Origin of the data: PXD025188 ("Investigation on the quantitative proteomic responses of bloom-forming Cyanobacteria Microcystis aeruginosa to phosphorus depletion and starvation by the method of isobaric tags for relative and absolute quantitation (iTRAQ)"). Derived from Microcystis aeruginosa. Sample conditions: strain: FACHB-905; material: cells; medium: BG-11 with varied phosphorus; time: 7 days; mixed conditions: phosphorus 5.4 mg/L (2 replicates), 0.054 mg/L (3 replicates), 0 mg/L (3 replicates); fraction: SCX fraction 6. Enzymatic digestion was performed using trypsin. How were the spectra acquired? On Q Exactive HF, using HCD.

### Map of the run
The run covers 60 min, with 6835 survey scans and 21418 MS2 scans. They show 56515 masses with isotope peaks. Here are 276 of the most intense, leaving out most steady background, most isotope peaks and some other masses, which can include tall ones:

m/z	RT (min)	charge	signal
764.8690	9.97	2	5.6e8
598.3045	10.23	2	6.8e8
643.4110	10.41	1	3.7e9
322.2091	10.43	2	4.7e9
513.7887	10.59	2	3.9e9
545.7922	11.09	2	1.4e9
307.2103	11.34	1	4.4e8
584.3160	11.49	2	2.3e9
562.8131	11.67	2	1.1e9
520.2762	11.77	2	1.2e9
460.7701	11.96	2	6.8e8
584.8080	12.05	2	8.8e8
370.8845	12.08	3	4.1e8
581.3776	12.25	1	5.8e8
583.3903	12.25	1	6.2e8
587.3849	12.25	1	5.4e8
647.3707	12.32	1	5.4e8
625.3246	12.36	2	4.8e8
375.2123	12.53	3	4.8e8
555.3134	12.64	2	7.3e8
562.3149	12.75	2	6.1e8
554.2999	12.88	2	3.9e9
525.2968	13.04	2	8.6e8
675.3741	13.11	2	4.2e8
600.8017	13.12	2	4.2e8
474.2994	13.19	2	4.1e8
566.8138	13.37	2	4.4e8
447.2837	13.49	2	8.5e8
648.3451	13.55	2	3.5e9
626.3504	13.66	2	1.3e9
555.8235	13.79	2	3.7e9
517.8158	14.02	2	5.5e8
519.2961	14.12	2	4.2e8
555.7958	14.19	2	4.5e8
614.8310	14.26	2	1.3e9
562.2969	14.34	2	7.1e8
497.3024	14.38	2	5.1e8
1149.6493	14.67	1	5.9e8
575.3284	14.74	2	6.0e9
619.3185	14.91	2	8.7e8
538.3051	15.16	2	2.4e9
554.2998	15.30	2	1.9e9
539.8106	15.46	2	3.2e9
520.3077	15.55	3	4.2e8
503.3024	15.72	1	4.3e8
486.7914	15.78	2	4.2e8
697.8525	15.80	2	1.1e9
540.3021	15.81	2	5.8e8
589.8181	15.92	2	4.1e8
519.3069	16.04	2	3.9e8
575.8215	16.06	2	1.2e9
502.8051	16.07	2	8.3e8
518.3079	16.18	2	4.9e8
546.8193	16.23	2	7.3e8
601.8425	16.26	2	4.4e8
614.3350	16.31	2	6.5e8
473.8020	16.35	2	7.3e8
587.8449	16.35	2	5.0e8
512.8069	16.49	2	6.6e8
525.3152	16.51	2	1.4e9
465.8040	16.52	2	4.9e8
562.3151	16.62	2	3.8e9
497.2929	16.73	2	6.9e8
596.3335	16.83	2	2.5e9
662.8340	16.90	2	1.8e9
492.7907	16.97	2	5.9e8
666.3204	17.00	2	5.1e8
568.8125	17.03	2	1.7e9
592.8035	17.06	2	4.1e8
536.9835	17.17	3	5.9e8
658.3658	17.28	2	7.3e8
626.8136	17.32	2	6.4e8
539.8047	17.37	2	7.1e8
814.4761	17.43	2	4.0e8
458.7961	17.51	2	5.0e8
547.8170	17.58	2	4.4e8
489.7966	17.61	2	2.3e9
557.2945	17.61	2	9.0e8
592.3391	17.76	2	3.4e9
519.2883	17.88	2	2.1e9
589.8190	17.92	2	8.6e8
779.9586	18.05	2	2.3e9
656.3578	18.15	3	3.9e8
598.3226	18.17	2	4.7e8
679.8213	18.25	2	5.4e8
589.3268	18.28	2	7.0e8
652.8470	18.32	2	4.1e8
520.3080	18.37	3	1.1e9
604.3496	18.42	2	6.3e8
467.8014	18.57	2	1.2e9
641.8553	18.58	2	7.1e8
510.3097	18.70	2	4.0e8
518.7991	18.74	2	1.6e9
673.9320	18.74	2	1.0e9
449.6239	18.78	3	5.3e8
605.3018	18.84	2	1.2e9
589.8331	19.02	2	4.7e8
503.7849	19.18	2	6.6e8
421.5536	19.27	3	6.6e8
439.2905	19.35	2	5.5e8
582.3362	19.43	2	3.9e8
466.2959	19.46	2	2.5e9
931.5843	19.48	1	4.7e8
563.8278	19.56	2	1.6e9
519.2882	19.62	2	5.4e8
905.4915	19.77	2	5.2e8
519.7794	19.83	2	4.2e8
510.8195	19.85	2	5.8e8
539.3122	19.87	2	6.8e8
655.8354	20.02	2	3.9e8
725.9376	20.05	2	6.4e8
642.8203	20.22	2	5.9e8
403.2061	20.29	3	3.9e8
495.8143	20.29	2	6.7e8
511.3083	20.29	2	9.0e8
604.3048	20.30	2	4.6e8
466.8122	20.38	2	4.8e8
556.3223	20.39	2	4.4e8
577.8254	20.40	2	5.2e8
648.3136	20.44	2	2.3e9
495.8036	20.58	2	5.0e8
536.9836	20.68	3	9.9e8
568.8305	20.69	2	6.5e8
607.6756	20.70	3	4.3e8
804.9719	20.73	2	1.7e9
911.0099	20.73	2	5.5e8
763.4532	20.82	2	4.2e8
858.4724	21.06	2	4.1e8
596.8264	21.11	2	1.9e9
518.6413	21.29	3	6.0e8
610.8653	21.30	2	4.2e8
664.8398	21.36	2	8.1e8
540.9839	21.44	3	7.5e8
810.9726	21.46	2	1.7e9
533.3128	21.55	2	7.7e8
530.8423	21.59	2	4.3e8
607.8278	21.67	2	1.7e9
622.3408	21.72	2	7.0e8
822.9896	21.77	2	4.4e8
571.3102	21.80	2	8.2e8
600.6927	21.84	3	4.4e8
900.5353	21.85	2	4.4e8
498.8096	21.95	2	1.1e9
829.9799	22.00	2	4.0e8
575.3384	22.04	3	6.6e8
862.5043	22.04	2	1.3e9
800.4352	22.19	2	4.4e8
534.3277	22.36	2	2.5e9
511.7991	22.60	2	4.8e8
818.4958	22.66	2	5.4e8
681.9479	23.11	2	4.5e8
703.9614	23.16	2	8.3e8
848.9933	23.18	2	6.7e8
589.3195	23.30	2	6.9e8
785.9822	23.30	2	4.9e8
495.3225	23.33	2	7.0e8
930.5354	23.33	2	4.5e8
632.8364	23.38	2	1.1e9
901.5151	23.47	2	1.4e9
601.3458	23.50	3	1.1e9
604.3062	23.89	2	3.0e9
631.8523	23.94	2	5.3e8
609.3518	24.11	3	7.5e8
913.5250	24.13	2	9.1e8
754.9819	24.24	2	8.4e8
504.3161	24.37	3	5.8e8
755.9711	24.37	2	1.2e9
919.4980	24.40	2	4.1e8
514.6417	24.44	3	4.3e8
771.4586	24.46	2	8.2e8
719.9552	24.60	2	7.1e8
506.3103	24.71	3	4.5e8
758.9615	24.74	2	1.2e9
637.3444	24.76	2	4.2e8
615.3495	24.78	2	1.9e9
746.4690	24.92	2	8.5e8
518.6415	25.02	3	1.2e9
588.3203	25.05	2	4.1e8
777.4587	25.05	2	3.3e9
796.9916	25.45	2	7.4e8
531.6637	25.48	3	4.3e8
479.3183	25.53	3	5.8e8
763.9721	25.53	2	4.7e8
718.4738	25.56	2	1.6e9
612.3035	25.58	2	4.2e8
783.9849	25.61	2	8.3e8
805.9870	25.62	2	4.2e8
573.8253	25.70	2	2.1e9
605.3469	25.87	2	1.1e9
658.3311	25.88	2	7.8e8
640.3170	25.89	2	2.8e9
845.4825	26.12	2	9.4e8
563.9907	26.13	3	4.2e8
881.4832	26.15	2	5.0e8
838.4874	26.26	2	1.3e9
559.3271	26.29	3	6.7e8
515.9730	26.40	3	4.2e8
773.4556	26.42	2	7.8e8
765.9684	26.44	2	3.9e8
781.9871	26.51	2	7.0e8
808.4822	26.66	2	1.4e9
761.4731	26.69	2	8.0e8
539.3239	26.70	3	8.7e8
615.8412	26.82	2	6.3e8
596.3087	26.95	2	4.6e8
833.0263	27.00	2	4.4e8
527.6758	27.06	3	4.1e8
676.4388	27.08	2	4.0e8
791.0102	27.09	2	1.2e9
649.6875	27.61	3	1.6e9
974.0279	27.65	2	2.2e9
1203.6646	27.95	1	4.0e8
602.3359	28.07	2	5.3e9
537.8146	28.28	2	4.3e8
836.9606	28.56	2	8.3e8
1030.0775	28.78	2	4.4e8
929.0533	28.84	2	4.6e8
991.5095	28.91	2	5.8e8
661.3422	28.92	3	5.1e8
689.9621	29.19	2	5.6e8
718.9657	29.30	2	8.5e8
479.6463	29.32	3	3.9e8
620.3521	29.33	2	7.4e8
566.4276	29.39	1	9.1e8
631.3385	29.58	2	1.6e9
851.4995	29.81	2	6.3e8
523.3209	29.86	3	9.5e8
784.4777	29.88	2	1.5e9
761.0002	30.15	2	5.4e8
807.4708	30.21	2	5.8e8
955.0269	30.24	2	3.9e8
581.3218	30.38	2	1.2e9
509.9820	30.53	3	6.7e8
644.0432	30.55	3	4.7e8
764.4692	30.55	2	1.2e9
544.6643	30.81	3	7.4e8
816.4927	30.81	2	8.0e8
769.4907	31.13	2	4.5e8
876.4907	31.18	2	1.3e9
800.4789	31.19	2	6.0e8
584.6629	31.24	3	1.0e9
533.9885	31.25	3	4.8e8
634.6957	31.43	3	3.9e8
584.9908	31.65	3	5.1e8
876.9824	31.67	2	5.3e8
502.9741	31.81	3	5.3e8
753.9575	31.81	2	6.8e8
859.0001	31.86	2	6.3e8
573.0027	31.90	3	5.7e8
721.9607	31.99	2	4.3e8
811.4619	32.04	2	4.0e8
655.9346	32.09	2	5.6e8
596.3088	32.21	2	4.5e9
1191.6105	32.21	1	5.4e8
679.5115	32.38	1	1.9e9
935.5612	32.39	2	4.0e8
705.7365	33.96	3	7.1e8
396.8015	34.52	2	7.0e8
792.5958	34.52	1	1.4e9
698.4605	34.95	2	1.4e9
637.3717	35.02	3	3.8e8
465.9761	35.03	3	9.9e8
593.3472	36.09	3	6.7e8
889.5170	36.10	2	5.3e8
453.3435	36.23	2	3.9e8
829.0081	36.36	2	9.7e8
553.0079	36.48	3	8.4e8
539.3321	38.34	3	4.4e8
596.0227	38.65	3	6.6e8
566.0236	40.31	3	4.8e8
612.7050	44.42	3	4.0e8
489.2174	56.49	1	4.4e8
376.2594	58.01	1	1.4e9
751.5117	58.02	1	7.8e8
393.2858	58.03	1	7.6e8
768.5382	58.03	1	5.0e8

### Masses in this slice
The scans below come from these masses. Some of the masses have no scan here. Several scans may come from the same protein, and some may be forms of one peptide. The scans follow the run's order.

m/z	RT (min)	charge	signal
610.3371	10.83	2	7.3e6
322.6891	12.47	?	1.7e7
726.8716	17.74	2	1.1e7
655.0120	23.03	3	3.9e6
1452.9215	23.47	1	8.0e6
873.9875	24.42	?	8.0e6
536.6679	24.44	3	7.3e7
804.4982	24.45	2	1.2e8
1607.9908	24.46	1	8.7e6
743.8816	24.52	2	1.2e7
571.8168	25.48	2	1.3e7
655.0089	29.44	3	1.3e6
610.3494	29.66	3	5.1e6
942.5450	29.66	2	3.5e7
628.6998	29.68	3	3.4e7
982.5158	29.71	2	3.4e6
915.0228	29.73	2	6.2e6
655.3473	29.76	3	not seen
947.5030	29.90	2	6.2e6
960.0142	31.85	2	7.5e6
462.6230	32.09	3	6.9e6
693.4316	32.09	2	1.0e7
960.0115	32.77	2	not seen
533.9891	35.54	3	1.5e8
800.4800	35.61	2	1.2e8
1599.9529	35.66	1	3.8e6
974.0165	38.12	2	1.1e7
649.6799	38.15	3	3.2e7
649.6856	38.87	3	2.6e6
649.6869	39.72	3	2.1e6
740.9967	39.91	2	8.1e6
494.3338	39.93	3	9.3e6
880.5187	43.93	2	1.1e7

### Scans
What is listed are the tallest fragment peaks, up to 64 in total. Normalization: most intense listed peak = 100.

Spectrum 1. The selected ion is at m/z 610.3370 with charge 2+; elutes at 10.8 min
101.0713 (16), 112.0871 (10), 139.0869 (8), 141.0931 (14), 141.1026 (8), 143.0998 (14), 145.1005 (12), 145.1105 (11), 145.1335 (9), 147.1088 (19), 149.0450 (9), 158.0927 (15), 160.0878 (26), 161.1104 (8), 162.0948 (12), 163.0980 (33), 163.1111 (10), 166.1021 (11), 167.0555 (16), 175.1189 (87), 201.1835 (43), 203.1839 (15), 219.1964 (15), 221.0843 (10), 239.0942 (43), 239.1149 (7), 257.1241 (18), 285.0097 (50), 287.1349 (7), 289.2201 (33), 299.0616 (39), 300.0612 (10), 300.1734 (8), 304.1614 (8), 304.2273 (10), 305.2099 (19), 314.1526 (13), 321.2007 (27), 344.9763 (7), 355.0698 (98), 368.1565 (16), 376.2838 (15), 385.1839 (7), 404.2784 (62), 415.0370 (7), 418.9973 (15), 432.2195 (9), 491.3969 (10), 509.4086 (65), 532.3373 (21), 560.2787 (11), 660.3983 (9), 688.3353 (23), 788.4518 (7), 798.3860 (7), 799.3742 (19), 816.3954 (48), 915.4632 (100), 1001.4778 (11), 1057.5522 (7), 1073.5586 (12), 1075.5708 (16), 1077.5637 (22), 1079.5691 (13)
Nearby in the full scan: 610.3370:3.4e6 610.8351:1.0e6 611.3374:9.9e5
Fragment annotation: 175.1189 [y1 +R], 304.1614 [y2 +E], 432.2195 [y3 +Q], 560.2787 [y4 +Q], 688.3353 [y5 +Q], 816.3954 [y6 +Q], 404.2784 [b1 +(+304.21)-V], 532.3373 [b2 +Q], 660.3983 [b3 +Q], 788.4518 [b4 +Q], 158.0927 [y1-NH3], 287.1349 [y2-NH3], 798.3860 [y6-H2O], 799.3742 [y6-NH3], 376.2838 [a1], 385.1839 [int(QQQ)], 101.0713 [Imm-Q], 112.0871 [Imm-R-NH3], 305.2099 [tag ion]
Possible sequences:
1. (+304.21)-VQQQQER	99%

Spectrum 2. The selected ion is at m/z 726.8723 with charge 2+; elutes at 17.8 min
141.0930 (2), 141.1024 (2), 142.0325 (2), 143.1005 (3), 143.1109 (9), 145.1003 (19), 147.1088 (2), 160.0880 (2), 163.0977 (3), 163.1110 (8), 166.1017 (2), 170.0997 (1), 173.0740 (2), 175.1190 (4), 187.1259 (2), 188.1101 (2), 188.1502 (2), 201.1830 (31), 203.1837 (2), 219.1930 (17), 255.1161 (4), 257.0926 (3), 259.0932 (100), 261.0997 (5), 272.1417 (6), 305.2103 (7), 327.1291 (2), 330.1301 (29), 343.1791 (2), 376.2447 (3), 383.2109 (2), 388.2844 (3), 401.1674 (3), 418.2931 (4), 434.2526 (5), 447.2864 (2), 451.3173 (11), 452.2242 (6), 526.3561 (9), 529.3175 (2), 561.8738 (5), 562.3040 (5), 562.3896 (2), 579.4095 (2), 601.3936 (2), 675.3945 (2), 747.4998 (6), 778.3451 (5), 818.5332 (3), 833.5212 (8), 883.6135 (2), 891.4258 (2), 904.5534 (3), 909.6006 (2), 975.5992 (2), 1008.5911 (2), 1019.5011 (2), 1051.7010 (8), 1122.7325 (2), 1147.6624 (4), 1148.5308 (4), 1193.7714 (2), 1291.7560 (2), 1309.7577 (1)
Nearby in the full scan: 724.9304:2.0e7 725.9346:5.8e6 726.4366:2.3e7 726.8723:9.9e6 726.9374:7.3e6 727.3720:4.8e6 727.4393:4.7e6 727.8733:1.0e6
Fragment annotation: 175.1190 [y1 +R], 452.2242 [y3 +NY], 778.3451 [y6 +PND], 891.4258 [y7 +L], 1019.5011 [y8 +Q], 434.2526 [b1 +(+304.21)-E], 562.3040 [b2 +Q], 675.3945 [b3 +L], 305.2103 [tag ion]
Possible sequences:
1. (+304.21)-EQLPNDNYR	90%

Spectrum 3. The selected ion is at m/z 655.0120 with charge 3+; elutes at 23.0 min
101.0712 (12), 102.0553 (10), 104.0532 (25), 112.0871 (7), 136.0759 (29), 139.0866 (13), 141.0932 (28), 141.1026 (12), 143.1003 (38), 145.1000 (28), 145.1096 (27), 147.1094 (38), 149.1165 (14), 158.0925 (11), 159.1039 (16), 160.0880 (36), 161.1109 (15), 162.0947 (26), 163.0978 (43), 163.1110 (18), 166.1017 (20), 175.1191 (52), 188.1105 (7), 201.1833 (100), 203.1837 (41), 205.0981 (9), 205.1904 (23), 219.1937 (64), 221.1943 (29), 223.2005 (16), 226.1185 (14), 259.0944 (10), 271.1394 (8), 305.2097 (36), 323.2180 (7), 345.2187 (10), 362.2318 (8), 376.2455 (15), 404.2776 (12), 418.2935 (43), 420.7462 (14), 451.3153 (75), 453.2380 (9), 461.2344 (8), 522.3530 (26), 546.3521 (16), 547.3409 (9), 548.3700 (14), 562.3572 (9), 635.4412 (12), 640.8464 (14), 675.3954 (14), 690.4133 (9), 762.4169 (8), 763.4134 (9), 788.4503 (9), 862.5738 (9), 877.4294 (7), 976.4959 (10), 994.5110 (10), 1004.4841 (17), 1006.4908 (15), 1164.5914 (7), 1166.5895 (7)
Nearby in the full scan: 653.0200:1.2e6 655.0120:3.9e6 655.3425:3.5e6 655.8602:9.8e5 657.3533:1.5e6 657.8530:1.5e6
Fragment annotation: 451.3153 [y1 +K(+304.21)], 418.2935 [b1 +(+304.21)-L], 546.3521 [b2 +Q], 675.3954 [b3 +E], 994.5110 [b6 +M(+15.99)TA], 976.4959 [b6-H2O], 101.0712 [Imm-Q], 102.0553 [Imm-E], 104.0532 [Imm-M], 305.2097 [tag ion]
Possible sequences:
1. (+304.21)-LQEM(+15.99)TAMMQQK(+304.21)	95%

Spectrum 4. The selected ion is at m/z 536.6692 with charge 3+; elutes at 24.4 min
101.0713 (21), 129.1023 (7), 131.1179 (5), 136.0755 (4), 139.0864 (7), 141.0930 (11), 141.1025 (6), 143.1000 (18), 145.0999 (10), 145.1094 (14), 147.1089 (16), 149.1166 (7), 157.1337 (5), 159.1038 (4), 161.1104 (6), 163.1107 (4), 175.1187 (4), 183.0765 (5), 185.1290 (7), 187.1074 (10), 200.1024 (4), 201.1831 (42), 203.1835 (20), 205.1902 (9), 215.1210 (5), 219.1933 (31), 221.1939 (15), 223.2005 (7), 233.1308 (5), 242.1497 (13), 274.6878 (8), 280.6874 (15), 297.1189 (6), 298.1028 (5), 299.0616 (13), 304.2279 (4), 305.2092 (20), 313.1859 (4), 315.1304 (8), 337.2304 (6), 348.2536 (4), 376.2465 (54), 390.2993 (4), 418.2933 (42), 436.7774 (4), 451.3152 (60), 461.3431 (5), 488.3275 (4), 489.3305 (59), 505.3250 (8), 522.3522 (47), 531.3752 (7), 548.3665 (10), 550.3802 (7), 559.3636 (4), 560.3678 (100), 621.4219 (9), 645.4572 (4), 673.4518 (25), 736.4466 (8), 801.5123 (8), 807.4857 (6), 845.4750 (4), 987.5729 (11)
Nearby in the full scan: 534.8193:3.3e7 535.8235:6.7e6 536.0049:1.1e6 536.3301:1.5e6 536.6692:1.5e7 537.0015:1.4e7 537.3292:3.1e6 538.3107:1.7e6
Fragment annotation: 451.3152 [y1 +K(+304.21)], 522.3522 [y2 +A], 621.4219 [y3 +V], 736.4466 [y4 +D], 807.4857 [y5 +A], 376.2465 [b1 +(+304.21)-A], 489.3305 [b2 +I], 560.3678 [b3 +A], 673.4518 [b4 +L], 801.5123 [b5 +Q], 987.5729 [b7 +AD], 505.3250 [y2-NH3], 348.2536 [a1], 645.4572 [a4], 157.1337 [int(IA-CO)], 185.1290 [int(IA)], 200.1024 [int(QA)], 242.1497 [int(LQ)], 313.1859 [int(ALQ)], 315.1304 [int(QAD)], 101.0713 [Imm-Q], 305.2092 [tag ion]
Possible sequences:
1. (+304.21)-AIALQADVAK(+304.21)	99%

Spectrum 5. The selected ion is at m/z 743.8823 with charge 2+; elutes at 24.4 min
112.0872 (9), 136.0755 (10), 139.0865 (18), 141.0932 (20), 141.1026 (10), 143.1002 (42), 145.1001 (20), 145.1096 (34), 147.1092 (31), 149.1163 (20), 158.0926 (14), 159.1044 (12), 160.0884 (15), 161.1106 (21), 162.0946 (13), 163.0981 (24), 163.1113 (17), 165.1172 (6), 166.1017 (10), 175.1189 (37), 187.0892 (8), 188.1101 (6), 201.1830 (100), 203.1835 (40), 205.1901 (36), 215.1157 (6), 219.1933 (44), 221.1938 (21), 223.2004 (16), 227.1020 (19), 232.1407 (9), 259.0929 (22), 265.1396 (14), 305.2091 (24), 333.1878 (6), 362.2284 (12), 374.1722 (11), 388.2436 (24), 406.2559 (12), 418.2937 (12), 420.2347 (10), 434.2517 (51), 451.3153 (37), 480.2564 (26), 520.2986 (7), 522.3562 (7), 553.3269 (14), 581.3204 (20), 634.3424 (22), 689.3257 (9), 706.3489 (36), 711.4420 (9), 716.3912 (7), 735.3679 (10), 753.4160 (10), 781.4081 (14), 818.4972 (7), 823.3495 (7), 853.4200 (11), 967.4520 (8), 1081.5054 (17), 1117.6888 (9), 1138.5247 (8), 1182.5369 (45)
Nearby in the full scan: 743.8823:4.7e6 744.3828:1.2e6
Fragment annotation: 175.1189 [y1 +R], 232.1407 [y2 +G], 333.1878 [y3 +T], 480.2564 [y4 +F], 706.3489 [y6 +PE], 853.4200 [y7 +F], 967.4520 [y8 +N], 1081.5054 [y9 +N], 406.2559 [b1 +(+304.21)-T], 520.2986 [b2 +N], 634.3424 [b3 +N], 781.4081 [b4 +F], 158.0926 [y1-NH3], 215.1157 [y2-NH3], 689.3257 [y6-NH3], 753.4160 [a4], 735.3679 [precursor-NH3²⁺], 112.0872 [Imm-R-NH3], 305.2091 [tag ion]
Possible sequences:
1. (+304.21)-TNNFPEFTGR	99%

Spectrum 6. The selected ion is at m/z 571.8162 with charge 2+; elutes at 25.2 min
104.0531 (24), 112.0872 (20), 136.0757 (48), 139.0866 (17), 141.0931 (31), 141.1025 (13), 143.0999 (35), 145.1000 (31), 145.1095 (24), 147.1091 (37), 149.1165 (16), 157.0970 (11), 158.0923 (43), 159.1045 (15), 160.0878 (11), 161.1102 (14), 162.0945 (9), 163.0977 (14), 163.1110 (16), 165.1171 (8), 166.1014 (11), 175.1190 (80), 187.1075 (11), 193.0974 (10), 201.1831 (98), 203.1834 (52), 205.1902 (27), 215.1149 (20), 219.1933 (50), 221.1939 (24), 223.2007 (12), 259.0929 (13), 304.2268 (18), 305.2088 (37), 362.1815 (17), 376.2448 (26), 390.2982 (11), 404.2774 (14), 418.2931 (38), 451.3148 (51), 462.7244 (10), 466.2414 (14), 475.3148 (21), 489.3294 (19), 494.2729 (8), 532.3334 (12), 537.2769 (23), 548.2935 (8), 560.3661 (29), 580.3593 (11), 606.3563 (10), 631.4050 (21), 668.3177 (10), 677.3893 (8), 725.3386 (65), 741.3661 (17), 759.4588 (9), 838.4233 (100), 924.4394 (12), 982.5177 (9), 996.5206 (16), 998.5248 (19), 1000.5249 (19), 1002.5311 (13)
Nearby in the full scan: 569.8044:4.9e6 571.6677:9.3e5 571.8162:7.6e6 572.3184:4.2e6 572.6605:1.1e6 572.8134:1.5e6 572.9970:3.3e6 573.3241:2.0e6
Fragment annotation: 175.1190 [y1 +R], 466.2414 [y4 +SFG], 537.2769 [y5 +A], 668.3177 [y6 +M], 725.3386 [y7 +G], 418.2931 [b1 +(+304.21)-I], 475.3148 [b2 +G], 606.3563 [b3 +M], 677.3893 [b4 +A], 158.0923 [y1-NH3], 215.1149 [y2-NH3], 362.1815 [y3-NH3], 390.2982 [a1], 104.0531 [Imm-M], 112.0872 [Imm-R-NH3]
Possible sequences:
1. (+304.21)-IGMASFGR	98%

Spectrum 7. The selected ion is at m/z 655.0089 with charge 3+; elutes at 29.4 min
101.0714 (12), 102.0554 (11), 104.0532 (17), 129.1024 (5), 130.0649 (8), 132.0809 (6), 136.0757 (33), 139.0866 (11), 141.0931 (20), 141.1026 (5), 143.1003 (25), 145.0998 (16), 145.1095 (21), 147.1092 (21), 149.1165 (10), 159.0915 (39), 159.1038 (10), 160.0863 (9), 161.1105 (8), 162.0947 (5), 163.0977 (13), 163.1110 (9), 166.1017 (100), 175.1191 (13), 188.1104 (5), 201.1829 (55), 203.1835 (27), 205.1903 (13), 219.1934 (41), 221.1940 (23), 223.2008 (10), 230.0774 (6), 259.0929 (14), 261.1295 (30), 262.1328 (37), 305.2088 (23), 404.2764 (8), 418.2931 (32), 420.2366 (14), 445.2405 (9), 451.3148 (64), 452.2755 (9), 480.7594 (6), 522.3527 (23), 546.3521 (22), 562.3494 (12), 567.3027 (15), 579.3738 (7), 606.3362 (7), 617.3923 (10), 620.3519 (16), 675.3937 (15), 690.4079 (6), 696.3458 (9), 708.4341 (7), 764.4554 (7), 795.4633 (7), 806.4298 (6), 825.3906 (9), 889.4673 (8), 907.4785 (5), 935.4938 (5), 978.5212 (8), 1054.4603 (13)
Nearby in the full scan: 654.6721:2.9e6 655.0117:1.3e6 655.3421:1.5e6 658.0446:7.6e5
The same precursor as scan 3, but 6 min later. A modification may sit on another residue here, which would move the fragments between the two sites. Shared peaks include scan 3's b1, b2, b3 and y1.
Fragment annotation: 451.3148 [y1 +K(+304.21)], 579.3738 [y2 +Q], 418.2931 [b1 +(+304.21)-L], 546.3521 [b2 +Q], 675.3937 [b3 +E], 806.4298 [b4 +M], 907.4785 [b5 +T], 978.5212 [b6 +A], 562.3494 [y2-NH3], 690.4079 [y3-NH3], 889.4673 [b5-H2O], 101.0714 [Imm-Q], 102.0554 [Imm-E], 104.0532 [Imm-M], 305.2088 [tag ion]
Possible sequences:
1. (+304.21)-LQEMTAMM(+15.99)QQK(+304.21)	55%
2. (+304.21)-LQEMTAM(+15.99)MQQK(+304.21)	45%
Positional isomers that this scan does not fully resolve.

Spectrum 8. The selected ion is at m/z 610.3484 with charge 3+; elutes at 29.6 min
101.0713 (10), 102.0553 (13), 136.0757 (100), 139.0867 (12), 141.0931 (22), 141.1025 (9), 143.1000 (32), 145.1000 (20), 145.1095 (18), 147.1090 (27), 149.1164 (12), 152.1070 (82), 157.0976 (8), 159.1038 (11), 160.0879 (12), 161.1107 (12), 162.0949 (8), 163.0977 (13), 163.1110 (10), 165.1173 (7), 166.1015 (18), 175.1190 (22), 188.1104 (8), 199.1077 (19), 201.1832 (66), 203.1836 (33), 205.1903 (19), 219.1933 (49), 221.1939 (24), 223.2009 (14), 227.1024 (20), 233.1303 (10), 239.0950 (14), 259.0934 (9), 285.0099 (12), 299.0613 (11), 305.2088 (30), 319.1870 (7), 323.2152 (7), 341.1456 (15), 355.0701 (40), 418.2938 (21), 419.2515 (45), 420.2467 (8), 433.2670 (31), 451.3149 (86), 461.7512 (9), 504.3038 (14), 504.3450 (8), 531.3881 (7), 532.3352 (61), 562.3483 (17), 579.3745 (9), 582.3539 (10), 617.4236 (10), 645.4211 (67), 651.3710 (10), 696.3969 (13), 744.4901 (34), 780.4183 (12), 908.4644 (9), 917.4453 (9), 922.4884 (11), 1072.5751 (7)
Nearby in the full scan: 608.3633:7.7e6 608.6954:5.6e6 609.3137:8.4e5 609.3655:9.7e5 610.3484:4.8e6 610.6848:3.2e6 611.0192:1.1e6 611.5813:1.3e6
Fragment annotation: 451.3149 [y1 +K(+304.21)], 582.3539 [y2 +M], 696.3969 [y3 +N], 922.4884 [y5 +PE], 461.7512 [y5²⁺], 419.2515 [b1 +(+304.21)-N], 532.3352 [b2 +L], 645.4211 [b3 +L], 744.4901 [b4 +V], 504.3450 [a2], 617.4236 [a3], 341.1456 [int(PEN)], 102.0553 [Imm-E], 136.0757 [Imm-Y], 305.2088 [tag ion]
Possible sequences:
1. (+304.21)-NLLVYPENMK(+304.21)	99%

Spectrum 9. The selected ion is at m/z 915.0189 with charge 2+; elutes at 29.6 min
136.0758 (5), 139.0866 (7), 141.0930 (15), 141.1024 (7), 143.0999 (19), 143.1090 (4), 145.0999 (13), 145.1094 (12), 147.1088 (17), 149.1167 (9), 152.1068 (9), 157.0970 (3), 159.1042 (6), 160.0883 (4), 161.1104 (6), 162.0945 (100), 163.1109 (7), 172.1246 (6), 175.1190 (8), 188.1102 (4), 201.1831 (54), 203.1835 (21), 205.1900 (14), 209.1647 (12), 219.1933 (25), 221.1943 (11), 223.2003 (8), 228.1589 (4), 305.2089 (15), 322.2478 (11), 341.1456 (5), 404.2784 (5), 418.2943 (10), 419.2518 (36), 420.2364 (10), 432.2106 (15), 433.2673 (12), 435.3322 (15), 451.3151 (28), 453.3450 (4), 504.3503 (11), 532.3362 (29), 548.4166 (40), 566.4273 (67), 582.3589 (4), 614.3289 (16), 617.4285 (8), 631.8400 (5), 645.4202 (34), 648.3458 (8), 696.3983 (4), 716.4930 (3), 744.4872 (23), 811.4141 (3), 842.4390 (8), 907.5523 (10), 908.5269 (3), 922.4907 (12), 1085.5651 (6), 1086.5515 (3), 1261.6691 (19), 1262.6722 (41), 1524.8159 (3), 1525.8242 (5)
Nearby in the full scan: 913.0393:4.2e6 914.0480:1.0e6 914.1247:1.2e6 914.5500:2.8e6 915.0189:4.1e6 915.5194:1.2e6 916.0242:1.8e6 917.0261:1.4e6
Same neutral mass as scan 8, at another charge and at about the same time. The peaks in common include scan 8's b1, b2, b3, b4, y1, y2, y3 and y5.
Fragment annotation: 451.3151 [y1 +K(+304.21)], 582.3589 [y2 +M], 696.3983 [y3 +N], 922.4907 [y5 +PE], 419.2518 [b1 +(+304.21)-N], 532.3362 [b2 +L], 645.4202 [b3 +L], 744.4872 [b4 +V], 907.5523 [b5 +Y], 617.4285 [a3], 716.4930 [a4], 341.1456 [int(PEN)], 136.0758 [Imm-Y], 305.2089 [tag ion]
Possible sequences:
1. (+304.21)-NLLVYPENMK(+304.21)	99%

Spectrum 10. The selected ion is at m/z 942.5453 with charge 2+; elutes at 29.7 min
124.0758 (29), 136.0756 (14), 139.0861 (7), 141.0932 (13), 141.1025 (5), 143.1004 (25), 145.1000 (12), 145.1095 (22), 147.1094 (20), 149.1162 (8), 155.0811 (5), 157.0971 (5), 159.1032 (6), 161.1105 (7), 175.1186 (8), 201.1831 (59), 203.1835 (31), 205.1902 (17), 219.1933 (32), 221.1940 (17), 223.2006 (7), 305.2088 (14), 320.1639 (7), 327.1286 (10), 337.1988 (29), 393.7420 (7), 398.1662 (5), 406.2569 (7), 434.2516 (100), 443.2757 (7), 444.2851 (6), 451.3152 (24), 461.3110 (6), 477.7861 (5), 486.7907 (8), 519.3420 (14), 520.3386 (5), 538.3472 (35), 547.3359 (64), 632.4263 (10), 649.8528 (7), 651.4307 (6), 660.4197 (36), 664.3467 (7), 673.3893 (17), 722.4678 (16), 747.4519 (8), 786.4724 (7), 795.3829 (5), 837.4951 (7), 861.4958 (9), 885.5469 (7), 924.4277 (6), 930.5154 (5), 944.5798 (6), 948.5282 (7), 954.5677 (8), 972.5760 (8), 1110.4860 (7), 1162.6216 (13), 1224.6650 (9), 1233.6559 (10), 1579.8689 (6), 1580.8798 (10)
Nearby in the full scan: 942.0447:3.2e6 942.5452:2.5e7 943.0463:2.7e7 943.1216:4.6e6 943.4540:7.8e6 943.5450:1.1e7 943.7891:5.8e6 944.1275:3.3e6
Fragment annotation: 451.3152 [y1 +K(+304.21)], 538.3472 [y2 +S], 651.4307 [y3 +I], 722.4678 [y4 +A], 837.4951 [y5 +D], 1224.6650 [y9], 434.2516 [b1 +(+304.21)-E], 547.3359 [b2 +L], 660.4197 [b3 +I], 747.4519 [b4 +S], 861.4958 [b5 +N], 948.5282 [b6 +S], 1162.6216 [b8 +VD], 1233.6559 [b9 +A], 520.3386 [y2-H2O], 930.5154 [b6-H2O], 406.2569 [a1], 519.3420 [a2], 632.4263 [a3], 305.2088 [tag ion]
Possible sequences:
1. (+304.21)-ELISNSVDAISK(+304.21)	99%

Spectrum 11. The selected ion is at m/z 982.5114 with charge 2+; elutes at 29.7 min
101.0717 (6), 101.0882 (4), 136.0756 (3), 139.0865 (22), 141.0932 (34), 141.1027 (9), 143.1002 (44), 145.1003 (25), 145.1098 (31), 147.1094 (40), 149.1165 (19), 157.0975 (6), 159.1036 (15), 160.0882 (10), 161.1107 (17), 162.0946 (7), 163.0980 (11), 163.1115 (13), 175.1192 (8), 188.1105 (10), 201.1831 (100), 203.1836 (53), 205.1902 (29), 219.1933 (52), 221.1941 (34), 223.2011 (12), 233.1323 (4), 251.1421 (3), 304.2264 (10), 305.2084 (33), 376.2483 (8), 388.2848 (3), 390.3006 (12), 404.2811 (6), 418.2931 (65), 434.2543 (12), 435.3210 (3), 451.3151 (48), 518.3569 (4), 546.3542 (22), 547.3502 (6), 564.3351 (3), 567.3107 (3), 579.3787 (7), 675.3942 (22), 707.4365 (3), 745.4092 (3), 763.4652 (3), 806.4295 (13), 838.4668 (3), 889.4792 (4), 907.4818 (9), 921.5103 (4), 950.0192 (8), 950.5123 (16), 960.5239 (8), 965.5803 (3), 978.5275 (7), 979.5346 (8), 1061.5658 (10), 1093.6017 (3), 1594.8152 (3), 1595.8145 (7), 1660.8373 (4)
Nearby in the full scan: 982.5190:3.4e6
Fragment annotation: 451.3151 [y1 +K(+304.21)], 579.3787 [y2 +Q], 707.4365 [y3 +Q], 838.4668 [y4 +M], 418.2931 [b1 +(+304.21)-L], 546.3542 [b2 +Q], 675.3942 [b3 +E], 806.4295 [b4 +M], 907.4818 [b5 +T], 978.5275 [b6 +A], 921.5103 [y5-CH4SO], 889.4792 [b5-H2O], 960.5239 [b6-H2O], 390.3006 [a1], 518.3569 [a2], 950.0192 [precursor-CH4SO²⁺], 101.0717 [Imm-Q], 305.2084 [tag ion], 950.5123 [precursor-CH4SO²⁺ M+1], 979.5346 [b6 M+1]
Possible sequences:
1. (+304.21)-LQEMTAM(+15.99)MQQK(+304.21) picked at isotope +1	90%
2. (+304.21)-LQEMTAMM(+15.99)QQK(+304.21) picked at isotope +1	5%
Positional isomers that this scan does not fully resolve.

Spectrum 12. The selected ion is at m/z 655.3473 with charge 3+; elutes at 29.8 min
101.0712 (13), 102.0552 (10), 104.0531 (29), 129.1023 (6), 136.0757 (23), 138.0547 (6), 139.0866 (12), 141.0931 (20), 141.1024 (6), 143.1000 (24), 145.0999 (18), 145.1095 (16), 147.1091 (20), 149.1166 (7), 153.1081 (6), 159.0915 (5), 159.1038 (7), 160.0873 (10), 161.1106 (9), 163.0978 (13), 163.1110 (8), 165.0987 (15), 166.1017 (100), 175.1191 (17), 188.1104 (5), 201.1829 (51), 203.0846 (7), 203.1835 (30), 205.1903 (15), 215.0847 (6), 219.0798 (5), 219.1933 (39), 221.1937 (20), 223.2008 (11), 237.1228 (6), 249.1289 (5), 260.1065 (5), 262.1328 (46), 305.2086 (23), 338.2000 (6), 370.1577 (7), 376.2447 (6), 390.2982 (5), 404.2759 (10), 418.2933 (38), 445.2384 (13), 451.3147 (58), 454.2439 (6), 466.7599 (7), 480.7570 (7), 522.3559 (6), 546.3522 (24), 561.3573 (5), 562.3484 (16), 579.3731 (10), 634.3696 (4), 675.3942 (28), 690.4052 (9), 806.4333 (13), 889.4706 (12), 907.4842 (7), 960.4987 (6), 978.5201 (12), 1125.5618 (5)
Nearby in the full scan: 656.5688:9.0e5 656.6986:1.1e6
Fragment annotation: 451.3147 [y1 +K(+304.21)], 579.3731 [y2 +Q], 418.2933 [b1 +(+304.21)-L], 546.3522 [b2 +Q], 675.3942 [b3 +E], 806.4333 [b4 +M], 907.4842 [b5 +T], 978.5201 [b6 +A], 1125.5618 [b7 +M(+15.99)], 562.3484 [y2-NH3], 690.4052 [y3-NH3], 889.4706 [b5-H2O], 960.4987 [b6-H2O], 390.2982 [a1], 101.0712 [Imm-Q], 102.0552 [Imm-E], 104.0531 [Imm-M], 305.2086 [tag ion]
Possible sequences:
1. (+304.21)-LQEMTAM(+15.99)MQQK(+304.21) picked at isotope +1	75%
2. (+304.21)-LQEMTAMM(+15.99)QQK(+304.21) picked at isotope +1	25%
Positional isomers that this scan does not fully resolve.

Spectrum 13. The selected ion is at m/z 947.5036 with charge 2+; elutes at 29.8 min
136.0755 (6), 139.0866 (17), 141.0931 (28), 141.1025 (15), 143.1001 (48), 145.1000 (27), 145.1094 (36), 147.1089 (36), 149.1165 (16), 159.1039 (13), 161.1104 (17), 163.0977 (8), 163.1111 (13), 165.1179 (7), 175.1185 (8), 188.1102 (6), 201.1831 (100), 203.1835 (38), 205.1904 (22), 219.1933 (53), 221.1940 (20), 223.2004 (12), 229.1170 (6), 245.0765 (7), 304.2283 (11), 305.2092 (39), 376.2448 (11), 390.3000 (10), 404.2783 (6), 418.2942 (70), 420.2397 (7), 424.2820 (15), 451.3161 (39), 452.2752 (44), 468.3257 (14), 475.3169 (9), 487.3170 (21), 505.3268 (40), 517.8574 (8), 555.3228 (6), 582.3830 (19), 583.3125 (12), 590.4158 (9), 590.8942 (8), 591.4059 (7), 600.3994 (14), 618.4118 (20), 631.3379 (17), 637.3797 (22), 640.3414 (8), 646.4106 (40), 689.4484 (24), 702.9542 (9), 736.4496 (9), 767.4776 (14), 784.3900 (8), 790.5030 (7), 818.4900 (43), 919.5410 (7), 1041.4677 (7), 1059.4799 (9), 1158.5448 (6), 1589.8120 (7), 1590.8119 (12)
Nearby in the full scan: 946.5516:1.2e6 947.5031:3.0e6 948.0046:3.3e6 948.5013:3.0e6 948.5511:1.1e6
Fragment annotation: 451.3161 [y1 +K(+304.21)], 637.3797 [y3 +GE], 736.4496 [y4 +V], 452.2752 [b1 +(+304.21)-F], 583.3125 [b2 +M], 640.3414 [b3 +G], 784.3900 [b5 +GS], 1059.4799 [b8 +MGS], 1158.5448 [b9 +V], 818.4900 [y5-NH3], 1041.4677 [b8-H2O], 424.2820 [a1], 555.3228 [a2], 305.2092 [tag ion]
Possible sequences:
1. (+304.21)-FMGGSMGSVVGEK(+304.21)	99%

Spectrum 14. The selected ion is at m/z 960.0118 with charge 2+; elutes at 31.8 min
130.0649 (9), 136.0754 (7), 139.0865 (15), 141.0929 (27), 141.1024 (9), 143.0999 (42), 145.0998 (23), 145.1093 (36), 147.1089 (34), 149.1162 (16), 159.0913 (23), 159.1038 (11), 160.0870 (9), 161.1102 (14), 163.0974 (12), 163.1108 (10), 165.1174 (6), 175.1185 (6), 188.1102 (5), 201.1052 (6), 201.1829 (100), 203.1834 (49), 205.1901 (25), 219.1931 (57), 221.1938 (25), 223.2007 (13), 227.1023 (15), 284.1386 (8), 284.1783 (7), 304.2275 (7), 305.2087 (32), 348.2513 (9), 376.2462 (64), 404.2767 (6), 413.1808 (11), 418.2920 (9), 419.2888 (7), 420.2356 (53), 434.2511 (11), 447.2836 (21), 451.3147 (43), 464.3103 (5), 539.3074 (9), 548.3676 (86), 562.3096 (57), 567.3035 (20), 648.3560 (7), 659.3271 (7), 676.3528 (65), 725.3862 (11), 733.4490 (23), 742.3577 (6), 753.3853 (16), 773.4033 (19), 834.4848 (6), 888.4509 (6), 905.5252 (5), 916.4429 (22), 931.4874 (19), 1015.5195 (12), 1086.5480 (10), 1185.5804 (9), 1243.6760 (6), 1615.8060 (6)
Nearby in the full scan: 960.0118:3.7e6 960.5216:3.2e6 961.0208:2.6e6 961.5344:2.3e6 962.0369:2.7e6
Fragment annotation: 451.3147 [y1 +K(+304.21)], 548.3676 [y2 +P], 1243.6760 [y7], 376.2462 [b1 +(+304.21)-A], 447.2836 [b2 +A], 562.3096 [b3 +D], 676.3528 [b4 +N], 773.4033 [b5 +P], 1185.5804 [b8 +WPE], 659.3271 [b4-NH3], 348.2513 [a1], 419.2888 [a2], 648.3560 [a4], 413.1808 [int(WPE)], 159.0913 [Imm-W], 305.2087 [tag ion]
Possible sequences:
1. (+304.21)-AADNPWPEWPK(+304.21)	99%

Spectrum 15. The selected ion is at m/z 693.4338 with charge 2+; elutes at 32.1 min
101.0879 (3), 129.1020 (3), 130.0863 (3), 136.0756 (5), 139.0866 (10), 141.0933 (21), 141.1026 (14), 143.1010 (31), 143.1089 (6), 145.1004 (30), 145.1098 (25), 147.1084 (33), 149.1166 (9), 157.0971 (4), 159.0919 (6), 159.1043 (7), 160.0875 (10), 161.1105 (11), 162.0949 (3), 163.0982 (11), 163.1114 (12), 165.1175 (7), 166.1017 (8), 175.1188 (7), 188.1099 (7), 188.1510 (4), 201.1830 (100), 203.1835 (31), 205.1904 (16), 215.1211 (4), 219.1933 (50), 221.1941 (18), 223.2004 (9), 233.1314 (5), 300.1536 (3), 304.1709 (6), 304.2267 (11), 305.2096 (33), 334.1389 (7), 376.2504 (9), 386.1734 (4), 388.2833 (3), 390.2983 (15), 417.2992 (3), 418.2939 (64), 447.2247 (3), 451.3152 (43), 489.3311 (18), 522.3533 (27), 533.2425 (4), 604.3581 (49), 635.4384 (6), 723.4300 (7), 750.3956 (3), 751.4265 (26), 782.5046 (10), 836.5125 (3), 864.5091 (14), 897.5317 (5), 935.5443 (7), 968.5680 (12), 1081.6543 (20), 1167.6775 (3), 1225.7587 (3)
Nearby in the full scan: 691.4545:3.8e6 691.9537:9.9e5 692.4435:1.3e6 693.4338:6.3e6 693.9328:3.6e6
Fragment annotation: 451.3152 [y1 +K(+304.21)], 522.3533 [y2 +A], 635.4384 [y3 +I], 782.5046 [y4 +F], 897.5317 [y5 +D], 968.5680 [y6 +A], 418.2939 [b1 +(+304.21)-I], 489.3311 [b2 +A], 604.3581 [b3 +D], 751.4265 [b4 +F], 864.5091 [b5 +I], 935.5443 [b6 +A], 390.2983 [a1], 723.4300 [a4], 836.5125 [a5], 334.1389 [int(ADF)], 447.2247 [int(ADFI)], 305.2096 [tag ion]
Possible sequences:
1. (+304.21)-IADFIAK(+304.21)	99%

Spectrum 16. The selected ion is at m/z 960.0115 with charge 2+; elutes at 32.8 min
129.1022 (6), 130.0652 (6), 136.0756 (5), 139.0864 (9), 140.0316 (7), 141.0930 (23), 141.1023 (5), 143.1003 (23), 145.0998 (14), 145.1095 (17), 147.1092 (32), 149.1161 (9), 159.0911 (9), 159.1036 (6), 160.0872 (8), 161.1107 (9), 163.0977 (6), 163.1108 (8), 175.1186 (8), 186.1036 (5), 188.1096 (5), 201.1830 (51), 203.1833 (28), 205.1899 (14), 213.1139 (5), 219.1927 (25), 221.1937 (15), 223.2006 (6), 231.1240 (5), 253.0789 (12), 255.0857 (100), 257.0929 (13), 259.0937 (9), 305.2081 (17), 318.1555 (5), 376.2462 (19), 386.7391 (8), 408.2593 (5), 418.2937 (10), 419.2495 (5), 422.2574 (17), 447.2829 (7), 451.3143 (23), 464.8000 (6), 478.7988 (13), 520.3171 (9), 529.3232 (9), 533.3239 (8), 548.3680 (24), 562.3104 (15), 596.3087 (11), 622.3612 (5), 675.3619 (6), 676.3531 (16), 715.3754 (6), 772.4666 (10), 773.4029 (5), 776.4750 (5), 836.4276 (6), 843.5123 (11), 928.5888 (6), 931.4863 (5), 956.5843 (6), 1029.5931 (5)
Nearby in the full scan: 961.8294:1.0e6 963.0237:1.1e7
The same precursor as scan 14. Shared peaks include scan 14's b1, b2, b3, b4, b5, y1 and y2.
Fragment annotation: 451.3143 [y1 +K(+304.21)], 548.3680 [y2 +P], 376.2462 [b1 +(+304.21)-A], 447.2829 [b2 +A], 562.3104 [b3 +D], 676.3531 [b4 +N], 773.4029 [b5 +P], 159.0911 [Imm-W], 305.2081 [tag ion]
Possible sequences:
1. (+304.21)-AADNPWPEWPK(+304.21)	90%

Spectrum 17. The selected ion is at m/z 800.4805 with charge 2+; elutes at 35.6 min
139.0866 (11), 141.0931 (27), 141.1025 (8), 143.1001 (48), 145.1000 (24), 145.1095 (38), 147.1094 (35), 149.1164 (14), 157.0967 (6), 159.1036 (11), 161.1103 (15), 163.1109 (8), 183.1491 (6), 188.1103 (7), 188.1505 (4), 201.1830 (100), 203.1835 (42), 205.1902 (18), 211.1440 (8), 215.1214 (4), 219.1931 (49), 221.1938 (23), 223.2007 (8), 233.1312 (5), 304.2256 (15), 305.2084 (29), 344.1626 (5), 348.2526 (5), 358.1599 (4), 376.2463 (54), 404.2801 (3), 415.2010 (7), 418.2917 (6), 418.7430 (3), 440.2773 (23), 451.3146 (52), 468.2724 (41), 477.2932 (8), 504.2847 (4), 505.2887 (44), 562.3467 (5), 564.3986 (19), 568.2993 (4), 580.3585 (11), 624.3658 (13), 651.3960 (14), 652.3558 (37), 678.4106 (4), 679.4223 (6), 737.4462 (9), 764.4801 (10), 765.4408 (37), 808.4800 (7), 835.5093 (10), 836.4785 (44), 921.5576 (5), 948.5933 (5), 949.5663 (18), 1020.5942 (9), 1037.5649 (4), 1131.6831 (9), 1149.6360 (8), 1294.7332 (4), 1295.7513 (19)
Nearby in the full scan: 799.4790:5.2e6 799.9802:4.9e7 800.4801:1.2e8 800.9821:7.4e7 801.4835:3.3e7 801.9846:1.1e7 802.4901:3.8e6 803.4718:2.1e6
Fragment annotation: 451.3146 [y1 +K(+304.21)], 580.3585 [y2 +E], 651.3960 [y3 +A], 764.4801 [y4 +L], 835.5093 [y5 +A], 948.5933 [y6 +L], 376.2463 [b1 +(+304.21)-A], 505.2887 [b2 +E], 652.3558 [b3 +F], 765.4408 [b4 +L], 836.4785 [b5 +A], 949.5663 [b6 +L], 1020.5942 [b7 +A], 1149.6360 [b8 +E], 562.3467 [y2-H2O], 348.2526 [a1], 477.2932 [a2], 624.3658 [a3], 737.4462 [a4], 808.4800 [a5], 305.2084 [tag ion]
Possible sequences:
1. (+304.21)-AEFLALAEK(+304.21)	99%

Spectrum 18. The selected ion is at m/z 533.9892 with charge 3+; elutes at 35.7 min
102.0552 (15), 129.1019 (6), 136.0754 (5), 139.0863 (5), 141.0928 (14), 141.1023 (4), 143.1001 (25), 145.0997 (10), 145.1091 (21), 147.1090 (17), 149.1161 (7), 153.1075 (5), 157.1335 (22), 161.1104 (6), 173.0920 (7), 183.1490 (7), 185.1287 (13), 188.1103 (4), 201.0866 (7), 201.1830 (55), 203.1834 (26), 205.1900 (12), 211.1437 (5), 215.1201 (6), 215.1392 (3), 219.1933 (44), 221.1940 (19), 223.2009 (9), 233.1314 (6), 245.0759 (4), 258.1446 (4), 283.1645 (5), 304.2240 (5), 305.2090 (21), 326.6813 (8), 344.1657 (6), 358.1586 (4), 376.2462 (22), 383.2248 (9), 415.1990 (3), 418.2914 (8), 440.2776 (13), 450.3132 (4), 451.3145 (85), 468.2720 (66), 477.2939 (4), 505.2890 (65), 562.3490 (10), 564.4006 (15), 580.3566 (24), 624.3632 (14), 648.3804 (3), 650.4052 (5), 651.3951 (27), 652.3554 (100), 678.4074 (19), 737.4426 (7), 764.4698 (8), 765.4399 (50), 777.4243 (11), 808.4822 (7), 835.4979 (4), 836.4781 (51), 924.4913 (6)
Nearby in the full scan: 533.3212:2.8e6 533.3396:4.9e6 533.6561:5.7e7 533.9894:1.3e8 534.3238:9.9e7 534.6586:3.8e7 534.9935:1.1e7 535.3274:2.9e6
Same neutral mass as scan 17, at another charge and at about the same time. The peaks in common include scan 17's b2, b3, b4, b5, y1, y2, y3 and y4.
Fragment annotation: 451.3145 [y1 +K(+304.21)], 580.3566 [y2 +E], 651.3951 [y3 +A], 764.4698 [y4 +L], 376.2462 [b1 +(+304.21)-A], 505.2890 [b2 +E], 652.3554 [b3 +F], 765.4399 [b4 +L], 836.4781 [b5 +A], 562.3490 [y2-H2O], 477.2939 [a2], 624.3632 [a3], 737.4426 [a4], 808.4822 [a5], 157.1335 [int(LA-CO)], 173.0920 [int(AE-CO)], 185.1287 [int(LA)], 201.0866 [int(AE)], 102.0552 [Imm-E], 305.2090 [tag ion]
Possible sequences:
1. (+304.21)-AEFLALAEK(+304.21)	99%

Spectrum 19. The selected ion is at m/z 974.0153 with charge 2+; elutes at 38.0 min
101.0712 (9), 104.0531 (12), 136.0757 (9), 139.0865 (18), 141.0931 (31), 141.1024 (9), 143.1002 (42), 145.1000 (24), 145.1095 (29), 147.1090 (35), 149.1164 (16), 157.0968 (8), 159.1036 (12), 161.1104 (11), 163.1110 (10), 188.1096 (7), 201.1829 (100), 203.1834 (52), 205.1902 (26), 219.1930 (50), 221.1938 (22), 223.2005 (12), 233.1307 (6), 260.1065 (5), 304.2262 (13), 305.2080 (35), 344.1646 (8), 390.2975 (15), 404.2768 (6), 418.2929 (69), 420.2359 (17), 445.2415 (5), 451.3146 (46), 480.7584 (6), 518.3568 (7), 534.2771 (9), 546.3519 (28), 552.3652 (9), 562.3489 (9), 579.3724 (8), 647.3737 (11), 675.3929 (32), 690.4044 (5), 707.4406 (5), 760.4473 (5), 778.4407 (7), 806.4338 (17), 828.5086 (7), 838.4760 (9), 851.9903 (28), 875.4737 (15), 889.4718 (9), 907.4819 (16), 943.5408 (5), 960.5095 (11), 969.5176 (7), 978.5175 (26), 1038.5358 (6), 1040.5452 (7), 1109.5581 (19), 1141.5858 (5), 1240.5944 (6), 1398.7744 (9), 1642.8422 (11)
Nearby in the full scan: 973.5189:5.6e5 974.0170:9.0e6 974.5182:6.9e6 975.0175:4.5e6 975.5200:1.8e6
Against scan 3, the neutral mass is about 16.00 Da lighter. Shared peaks include scan 3's b1, b2, b3 and y1. Moved by the same mass: scan 3's b6 to 978.5175.
Fragment annotation: 451.3146 [y1 +K(+304.21)], 579.3724 [y2 +Q], 838.4760 [y4 +MQ], 969.5176 [y5 +M], 1040.5452 [y6 +A], 1141.5858 [y7 +T], 418.2929 [b1 +(+304.21)-L], 546.3519 [b2 +Q], 675.3929 [b3 +E], 806.4338 [b4 +M], 907.4819 [b5 +T], 978.5175 [b6 +A], 1109.5581 [b7 +M], 1240.5944 [b8 +M], 562.3489 [y2-NH3], 690.4044 [y3-NH3], 889.4718 [b5-H2O], 960.5095 [b6-H2O], 390.2975 [a1], 518.3568 [a2], 778.4407 [a4], 101.0712 [Imm-Q], 104.0531 [Imm-M], 305.2080 [tag ion]
Possible sequences:
1. (+304.21)-LQEMTAMMQQK(+304.21)	99%

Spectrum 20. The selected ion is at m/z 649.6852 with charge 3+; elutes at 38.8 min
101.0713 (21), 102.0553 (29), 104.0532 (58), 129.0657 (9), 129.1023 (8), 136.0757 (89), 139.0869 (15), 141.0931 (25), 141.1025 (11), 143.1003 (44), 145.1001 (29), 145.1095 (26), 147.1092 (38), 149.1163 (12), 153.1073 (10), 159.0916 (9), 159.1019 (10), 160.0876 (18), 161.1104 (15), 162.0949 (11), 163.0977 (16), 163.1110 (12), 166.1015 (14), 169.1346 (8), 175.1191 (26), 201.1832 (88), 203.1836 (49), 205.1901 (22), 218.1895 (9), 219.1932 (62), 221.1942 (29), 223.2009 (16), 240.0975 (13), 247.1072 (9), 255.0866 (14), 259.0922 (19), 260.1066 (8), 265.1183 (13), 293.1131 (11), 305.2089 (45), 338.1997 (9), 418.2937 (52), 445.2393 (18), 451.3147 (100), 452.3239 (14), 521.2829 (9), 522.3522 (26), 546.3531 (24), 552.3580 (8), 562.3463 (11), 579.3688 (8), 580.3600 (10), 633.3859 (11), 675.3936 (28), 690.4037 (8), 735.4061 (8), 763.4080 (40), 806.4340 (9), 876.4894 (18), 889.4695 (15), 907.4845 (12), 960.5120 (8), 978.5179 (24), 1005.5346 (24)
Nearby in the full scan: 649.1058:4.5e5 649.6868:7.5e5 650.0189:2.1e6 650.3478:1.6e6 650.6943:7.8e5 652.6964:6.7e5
Same neutral mass as scan 19, at another charge. The peaks in common include that scan's b1, b2, b3, b4, b5, b6, y1 and y2.
Fragment annotation: 451.3147 [y1 +K(+304.21)], 579.3688 [y2 +Q], 418.2937 [b1 +(+304.21)-L], 546.3531 [b2 +Q], 675.3936 [b3 +E], 806.4340 [b4 +M], 907.4845 [b5 +T], 978.5179 [b6 +A], 562.3463 [y2-NH3], 690.4037 [y3-NH3], 889.4695 [b5-H2O], 960.5120 [b6-H2O], 101.0713 [Imm-Q], 102.0553 [Imm-E], 104.0532 [Imm-M], 305.2089 [tag ion]
Possible sequences:
1. (+304.21)-LQEMTAMMQQK(+304.21)	90%

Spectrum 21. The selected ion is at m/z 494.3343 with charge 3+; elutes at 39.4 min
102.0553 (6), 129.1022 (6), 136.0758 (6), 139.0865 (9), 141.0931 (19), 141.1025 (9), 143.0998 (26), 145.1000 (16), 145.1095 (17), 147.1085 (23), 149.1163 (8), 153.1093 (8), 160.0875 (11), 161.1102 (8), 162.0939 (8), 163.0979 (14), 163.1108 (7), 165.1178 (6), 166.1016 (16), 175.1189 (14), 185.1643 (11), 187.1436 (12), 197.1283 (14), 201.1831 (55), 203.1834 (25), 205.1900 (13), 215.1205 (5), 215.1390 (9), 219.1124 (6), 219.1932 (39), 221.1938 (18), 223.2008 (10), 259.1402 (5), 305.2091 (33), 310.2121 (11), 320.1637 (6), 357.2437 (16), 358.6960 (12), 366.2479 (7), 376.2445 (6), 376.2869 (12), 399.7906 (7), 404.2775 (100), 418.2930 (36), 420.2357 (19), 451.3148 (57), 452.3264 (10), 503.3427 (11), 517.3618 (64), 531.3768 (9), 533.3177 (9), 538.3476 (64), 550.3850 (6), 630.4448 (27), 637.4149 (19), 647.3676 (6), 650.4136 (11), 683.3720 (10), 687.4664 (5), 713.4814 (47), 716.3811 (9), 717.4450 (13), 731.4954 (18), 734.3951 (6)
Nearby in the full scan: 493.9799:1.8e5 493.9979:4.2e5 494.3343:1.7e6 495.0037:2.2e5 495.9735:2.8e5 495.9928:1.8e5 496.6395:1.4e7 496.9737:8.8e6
Fragment annotation: 451.3148 [y1 +K(+304.21)], 538.3476 [y2 +S], 637.4149 [y3 +V], 404.2775 [b1 +(+304.21)-V], 517.3618 [b2 +L], 630.4448 [b3 +L], 731.4954 [b4 +T], 713.4814 [b4-H2O], 376.2869 [a1], 305.2091 [tag ion]
Possible sequences:
1. (+304.21)-VLLTLVSK(+304.21)	99%

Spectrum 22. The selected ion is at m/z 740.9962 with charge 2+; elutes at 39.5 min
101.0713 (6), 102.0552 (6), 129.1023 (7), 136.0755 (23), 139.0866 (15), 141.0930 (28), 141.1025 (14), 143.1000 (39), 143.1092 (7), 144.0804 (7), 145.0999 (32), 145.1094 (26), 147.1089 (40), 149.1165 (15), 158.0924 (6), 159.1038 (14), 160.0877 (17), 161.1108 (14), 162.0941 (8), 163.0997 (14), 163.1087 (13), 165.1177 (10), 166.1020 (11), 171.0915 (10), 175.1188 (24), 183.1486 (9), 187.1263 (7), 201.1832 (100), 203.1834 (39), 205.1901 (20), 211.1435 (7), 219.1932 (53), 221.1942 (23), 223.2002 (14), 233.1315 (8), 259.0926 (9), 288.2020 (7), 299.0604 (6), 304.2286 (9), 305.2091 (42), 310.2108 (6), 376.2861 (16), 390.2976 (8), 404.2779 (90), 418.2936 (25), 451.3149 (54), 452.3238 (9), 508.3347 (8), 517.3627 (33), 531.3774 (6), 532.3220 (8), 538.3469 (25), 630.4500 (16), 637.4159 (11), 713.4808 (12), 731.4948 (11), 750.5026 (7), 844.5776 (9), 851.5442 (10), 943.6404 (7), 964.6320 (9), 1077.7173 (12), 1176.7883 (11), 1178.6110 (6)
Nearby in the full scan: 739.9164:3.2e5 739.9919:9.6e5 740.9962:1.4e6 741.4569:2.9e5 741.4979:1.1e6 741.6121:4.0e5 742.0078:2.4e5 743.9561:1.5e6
Same neutral mass as scan 21, at another charge and at about the same time. Shared peaks include scan 21's b1, b2, b3, b4, y1, y2 and y3.
Fragment annotation: 451.3149 [y1 +K(+304.21)], 538.3469 [y2 +S], 637.4159 [y3 +V], 750.5026 [y4 +L], 851.5442 [y5 +T], 964.6320 [y6 +L], 1077.7173 [y7 +L], 404.2779 [b1 +(+304.21)-V], 517.3627 [b2 +L], 630.4500 [b3 +L], 731.4948 [b4 +T], 844.5776 [b5 +L], 943.6404 [b6 +V], 713.4808 [b4-H2O], 376.2861 [a1], 305.2091 [tag ion]
Possible sequences:
1. (+304.21)-VLLTLVSK(+304.21)	99%

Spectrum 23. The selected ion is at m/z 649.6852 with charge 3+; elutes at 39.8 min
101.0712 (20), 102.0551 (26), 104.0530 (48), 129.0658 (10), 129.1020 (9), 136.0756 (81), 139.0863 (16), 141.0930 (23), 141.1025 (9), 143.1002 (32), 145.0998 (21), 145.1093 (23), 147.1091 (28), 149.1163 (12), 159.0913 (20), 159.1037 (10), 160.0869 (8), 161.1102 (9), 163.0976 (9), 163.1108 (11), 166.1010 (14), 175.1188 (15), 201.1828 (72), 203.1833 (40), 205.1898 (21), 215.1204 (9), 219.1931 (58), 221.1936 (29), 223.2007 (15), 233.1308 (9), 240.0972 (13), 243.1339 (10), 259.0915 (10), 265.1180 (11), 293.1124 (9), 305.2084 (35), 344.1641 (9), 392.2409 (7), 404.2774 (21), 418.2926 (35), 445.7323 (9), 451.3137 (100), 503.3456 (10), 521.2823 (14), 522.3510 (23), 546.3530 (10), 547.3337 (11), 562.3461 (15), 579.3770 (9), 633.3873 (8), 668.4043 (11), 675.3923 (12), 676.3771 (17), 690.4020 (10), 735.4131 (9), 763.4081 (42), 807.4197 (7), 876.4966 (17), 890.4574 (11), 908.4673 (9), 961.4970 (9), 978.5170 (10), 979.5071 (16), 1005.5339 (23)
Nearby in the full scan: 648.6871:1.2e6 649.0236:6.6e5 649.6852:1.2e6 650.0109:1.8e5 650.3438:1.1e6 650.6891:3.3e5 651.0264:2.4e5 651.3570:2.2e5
Same precursor as scan 20. The peaks in common include scan 20's b1, b2, b3, b6, y1 and y2.
Fragment annotation: 451.3137 [y1 +K(+304.21)], 579.3770 [y2 +Q], 418.2926 [b1 +(+304.21)-L], 546.3530 [b2 +Q], 675.3923 [b3 +E], 978.5170 [b6 +MTA], 562.3461 [y2-NH3], 690.4020 [y3-NH3], 890.4574 [b5-NH3], 961.4970 [b6-NH3], 101.0712 [Imm-Q], 102.0551 [Imm-E], 104.0530 [Imm-M], 305.2084 [tag ion]
Possible sequences:
1. (+304.21)-LQEMTAMMQQK(+304.21)	90%

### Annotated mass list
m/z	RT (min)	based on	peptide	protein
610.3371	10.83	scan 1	(+304.21)-VQQQQER	accD
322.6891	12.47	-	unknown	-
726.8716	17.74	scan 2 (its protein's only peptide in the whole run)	(+304.21)-EQLPNDNYR	nusA (rests on one peptide)
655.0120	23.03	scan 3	(+304.21)-LQEM(+15.99)TAMMQQK(+304.21)	htpG
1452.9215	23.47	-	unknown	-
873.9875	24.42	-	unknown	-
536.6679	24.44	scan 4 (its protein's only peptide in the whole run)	(+304.21)-AIALQADVAK(+304.21)	3-oxoacyl-[acyl-carrier-protein] reductase (B0JMC7) (rests on one peptide)
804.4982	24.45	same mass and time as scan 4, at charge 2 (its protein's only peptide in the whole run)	(+304.21)-AIALQADVAK(+304.21)	3-oxoacyl-[acyl-carrier-protein] reductase (B0JMC7) (rests on one peptide)
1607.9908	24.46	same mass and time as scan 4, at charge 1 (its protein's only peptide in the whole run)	(+304.21)-AIALQADVAK(+304.21)	3-oxoacyl-[acyl-carrier-protein] reductase (B0JMC7) (rests on one peptide)
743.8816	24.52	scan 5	(+304.21)-TNNFPEFTGR	gltD
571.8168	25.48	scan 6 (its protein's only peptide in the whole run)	(+304.21)-IGMASFGR	folD (rests on one peptide)
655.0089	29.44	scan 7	(+304.21)-LQEMTAMM(+15.99)QQK(+304.21) (site uncertain)	htpG
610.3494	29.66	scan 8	(+304.21)-NLLVYPENMK(+304.21)	purB
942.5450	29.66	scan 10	(+304.21)-ELISNSVDAISK(+304.21)	htpG
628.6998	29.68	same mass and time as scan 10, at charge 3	(+304.21)-ELISNSVDAISK(+304.21)	htpG
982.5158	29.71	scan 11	(+304.21)-LQEMTAM(+15.99)MQQK(+304.21) picked at isotope +1 (site uncertain)	htpG
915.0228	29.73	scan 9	(+304.21)-NLLVYPENMK(+304.21)	purB
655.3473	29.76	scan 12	(+304.21)-LQEMTAM(+15.99)MQQK(+304.21) picked at isotope +1 (site uncertain)	htpG
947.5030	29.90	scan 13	(+304.21)-FMGGSMGSVVGEK(+304.21)	accD
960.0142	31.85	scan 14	(+304.21)-AADNPWPEWPK(+304.21)	gltD
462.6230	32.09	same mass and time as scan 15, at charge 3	(+304.21)-IADFIAK(+304.21)	htpG
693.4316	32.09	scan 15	(+304.21)-IADFIAK(+304.21)	htpG
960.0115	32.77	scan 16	(+304.21)-AADNPWPEWPK(+304.21)	gltD
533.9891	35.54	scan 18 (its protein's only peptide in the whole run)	(+304.21)-AEFLALAEK(+304.21)	sat (rests on one peptide)
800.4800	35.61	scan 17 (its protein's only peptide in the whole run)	(+304.21)-AEFLALAEK(+304.21)	sat (rests on one peptide)
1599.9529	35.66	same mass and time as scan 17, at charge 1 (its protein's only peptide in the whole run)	(+304.21)-AEFLALAEK(+304.21)	sat (rests on one peptide)
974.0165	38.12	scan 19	(+304.21)-LQEMTAMMQQK(+304.21)	htpG
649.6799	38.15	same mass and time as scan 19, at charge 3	(+304.21)-LQEMTAMMQQK(+304.21)	htpG
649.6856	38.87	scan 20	(+304.21)-LQEMTAMMQQK(+304.21)	htpG
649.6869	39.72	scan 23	(+304.21)-LQEMTAMMQQK(+304.21)	htpG
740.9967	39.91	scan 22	(+304.21)-VLLTLVSK(+304.21)	purB
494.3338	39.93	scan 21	(+304.21)-VLLTLVSK(+304.21)	purB
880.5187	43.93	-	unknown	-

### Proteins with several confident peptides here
- Scans 1 and 13: 2 peptides of Acetyl-coenzyme A carboxylase carboxyl transferase subunit beta (accD, B0JI13). These scans cover residues 17-23 and 135-147 of its 316 residues.
- Scans 3, 7, 10, 11, 12, 15, 19, 20 and 23: 3 peptides of Heat shock protein 90 (htpG, B0JQV2). These scans cover residues 34-45, 328-334 and 563-573 of its 657 residues.
- Scans 5, 14 and 16: 2 peptides of NADH-dependent glutamate synthase small subunit (gltD, B0JUC4). These scans cover residues 95-104 and 333-343 of its 494 residues.
- Scans 8, 9, 21 and 22: 2 peptides of Adenylosuccinate lyase (purB, B0JKP2). These scans cover residues 333-342 and 357-364 of its 431 residues.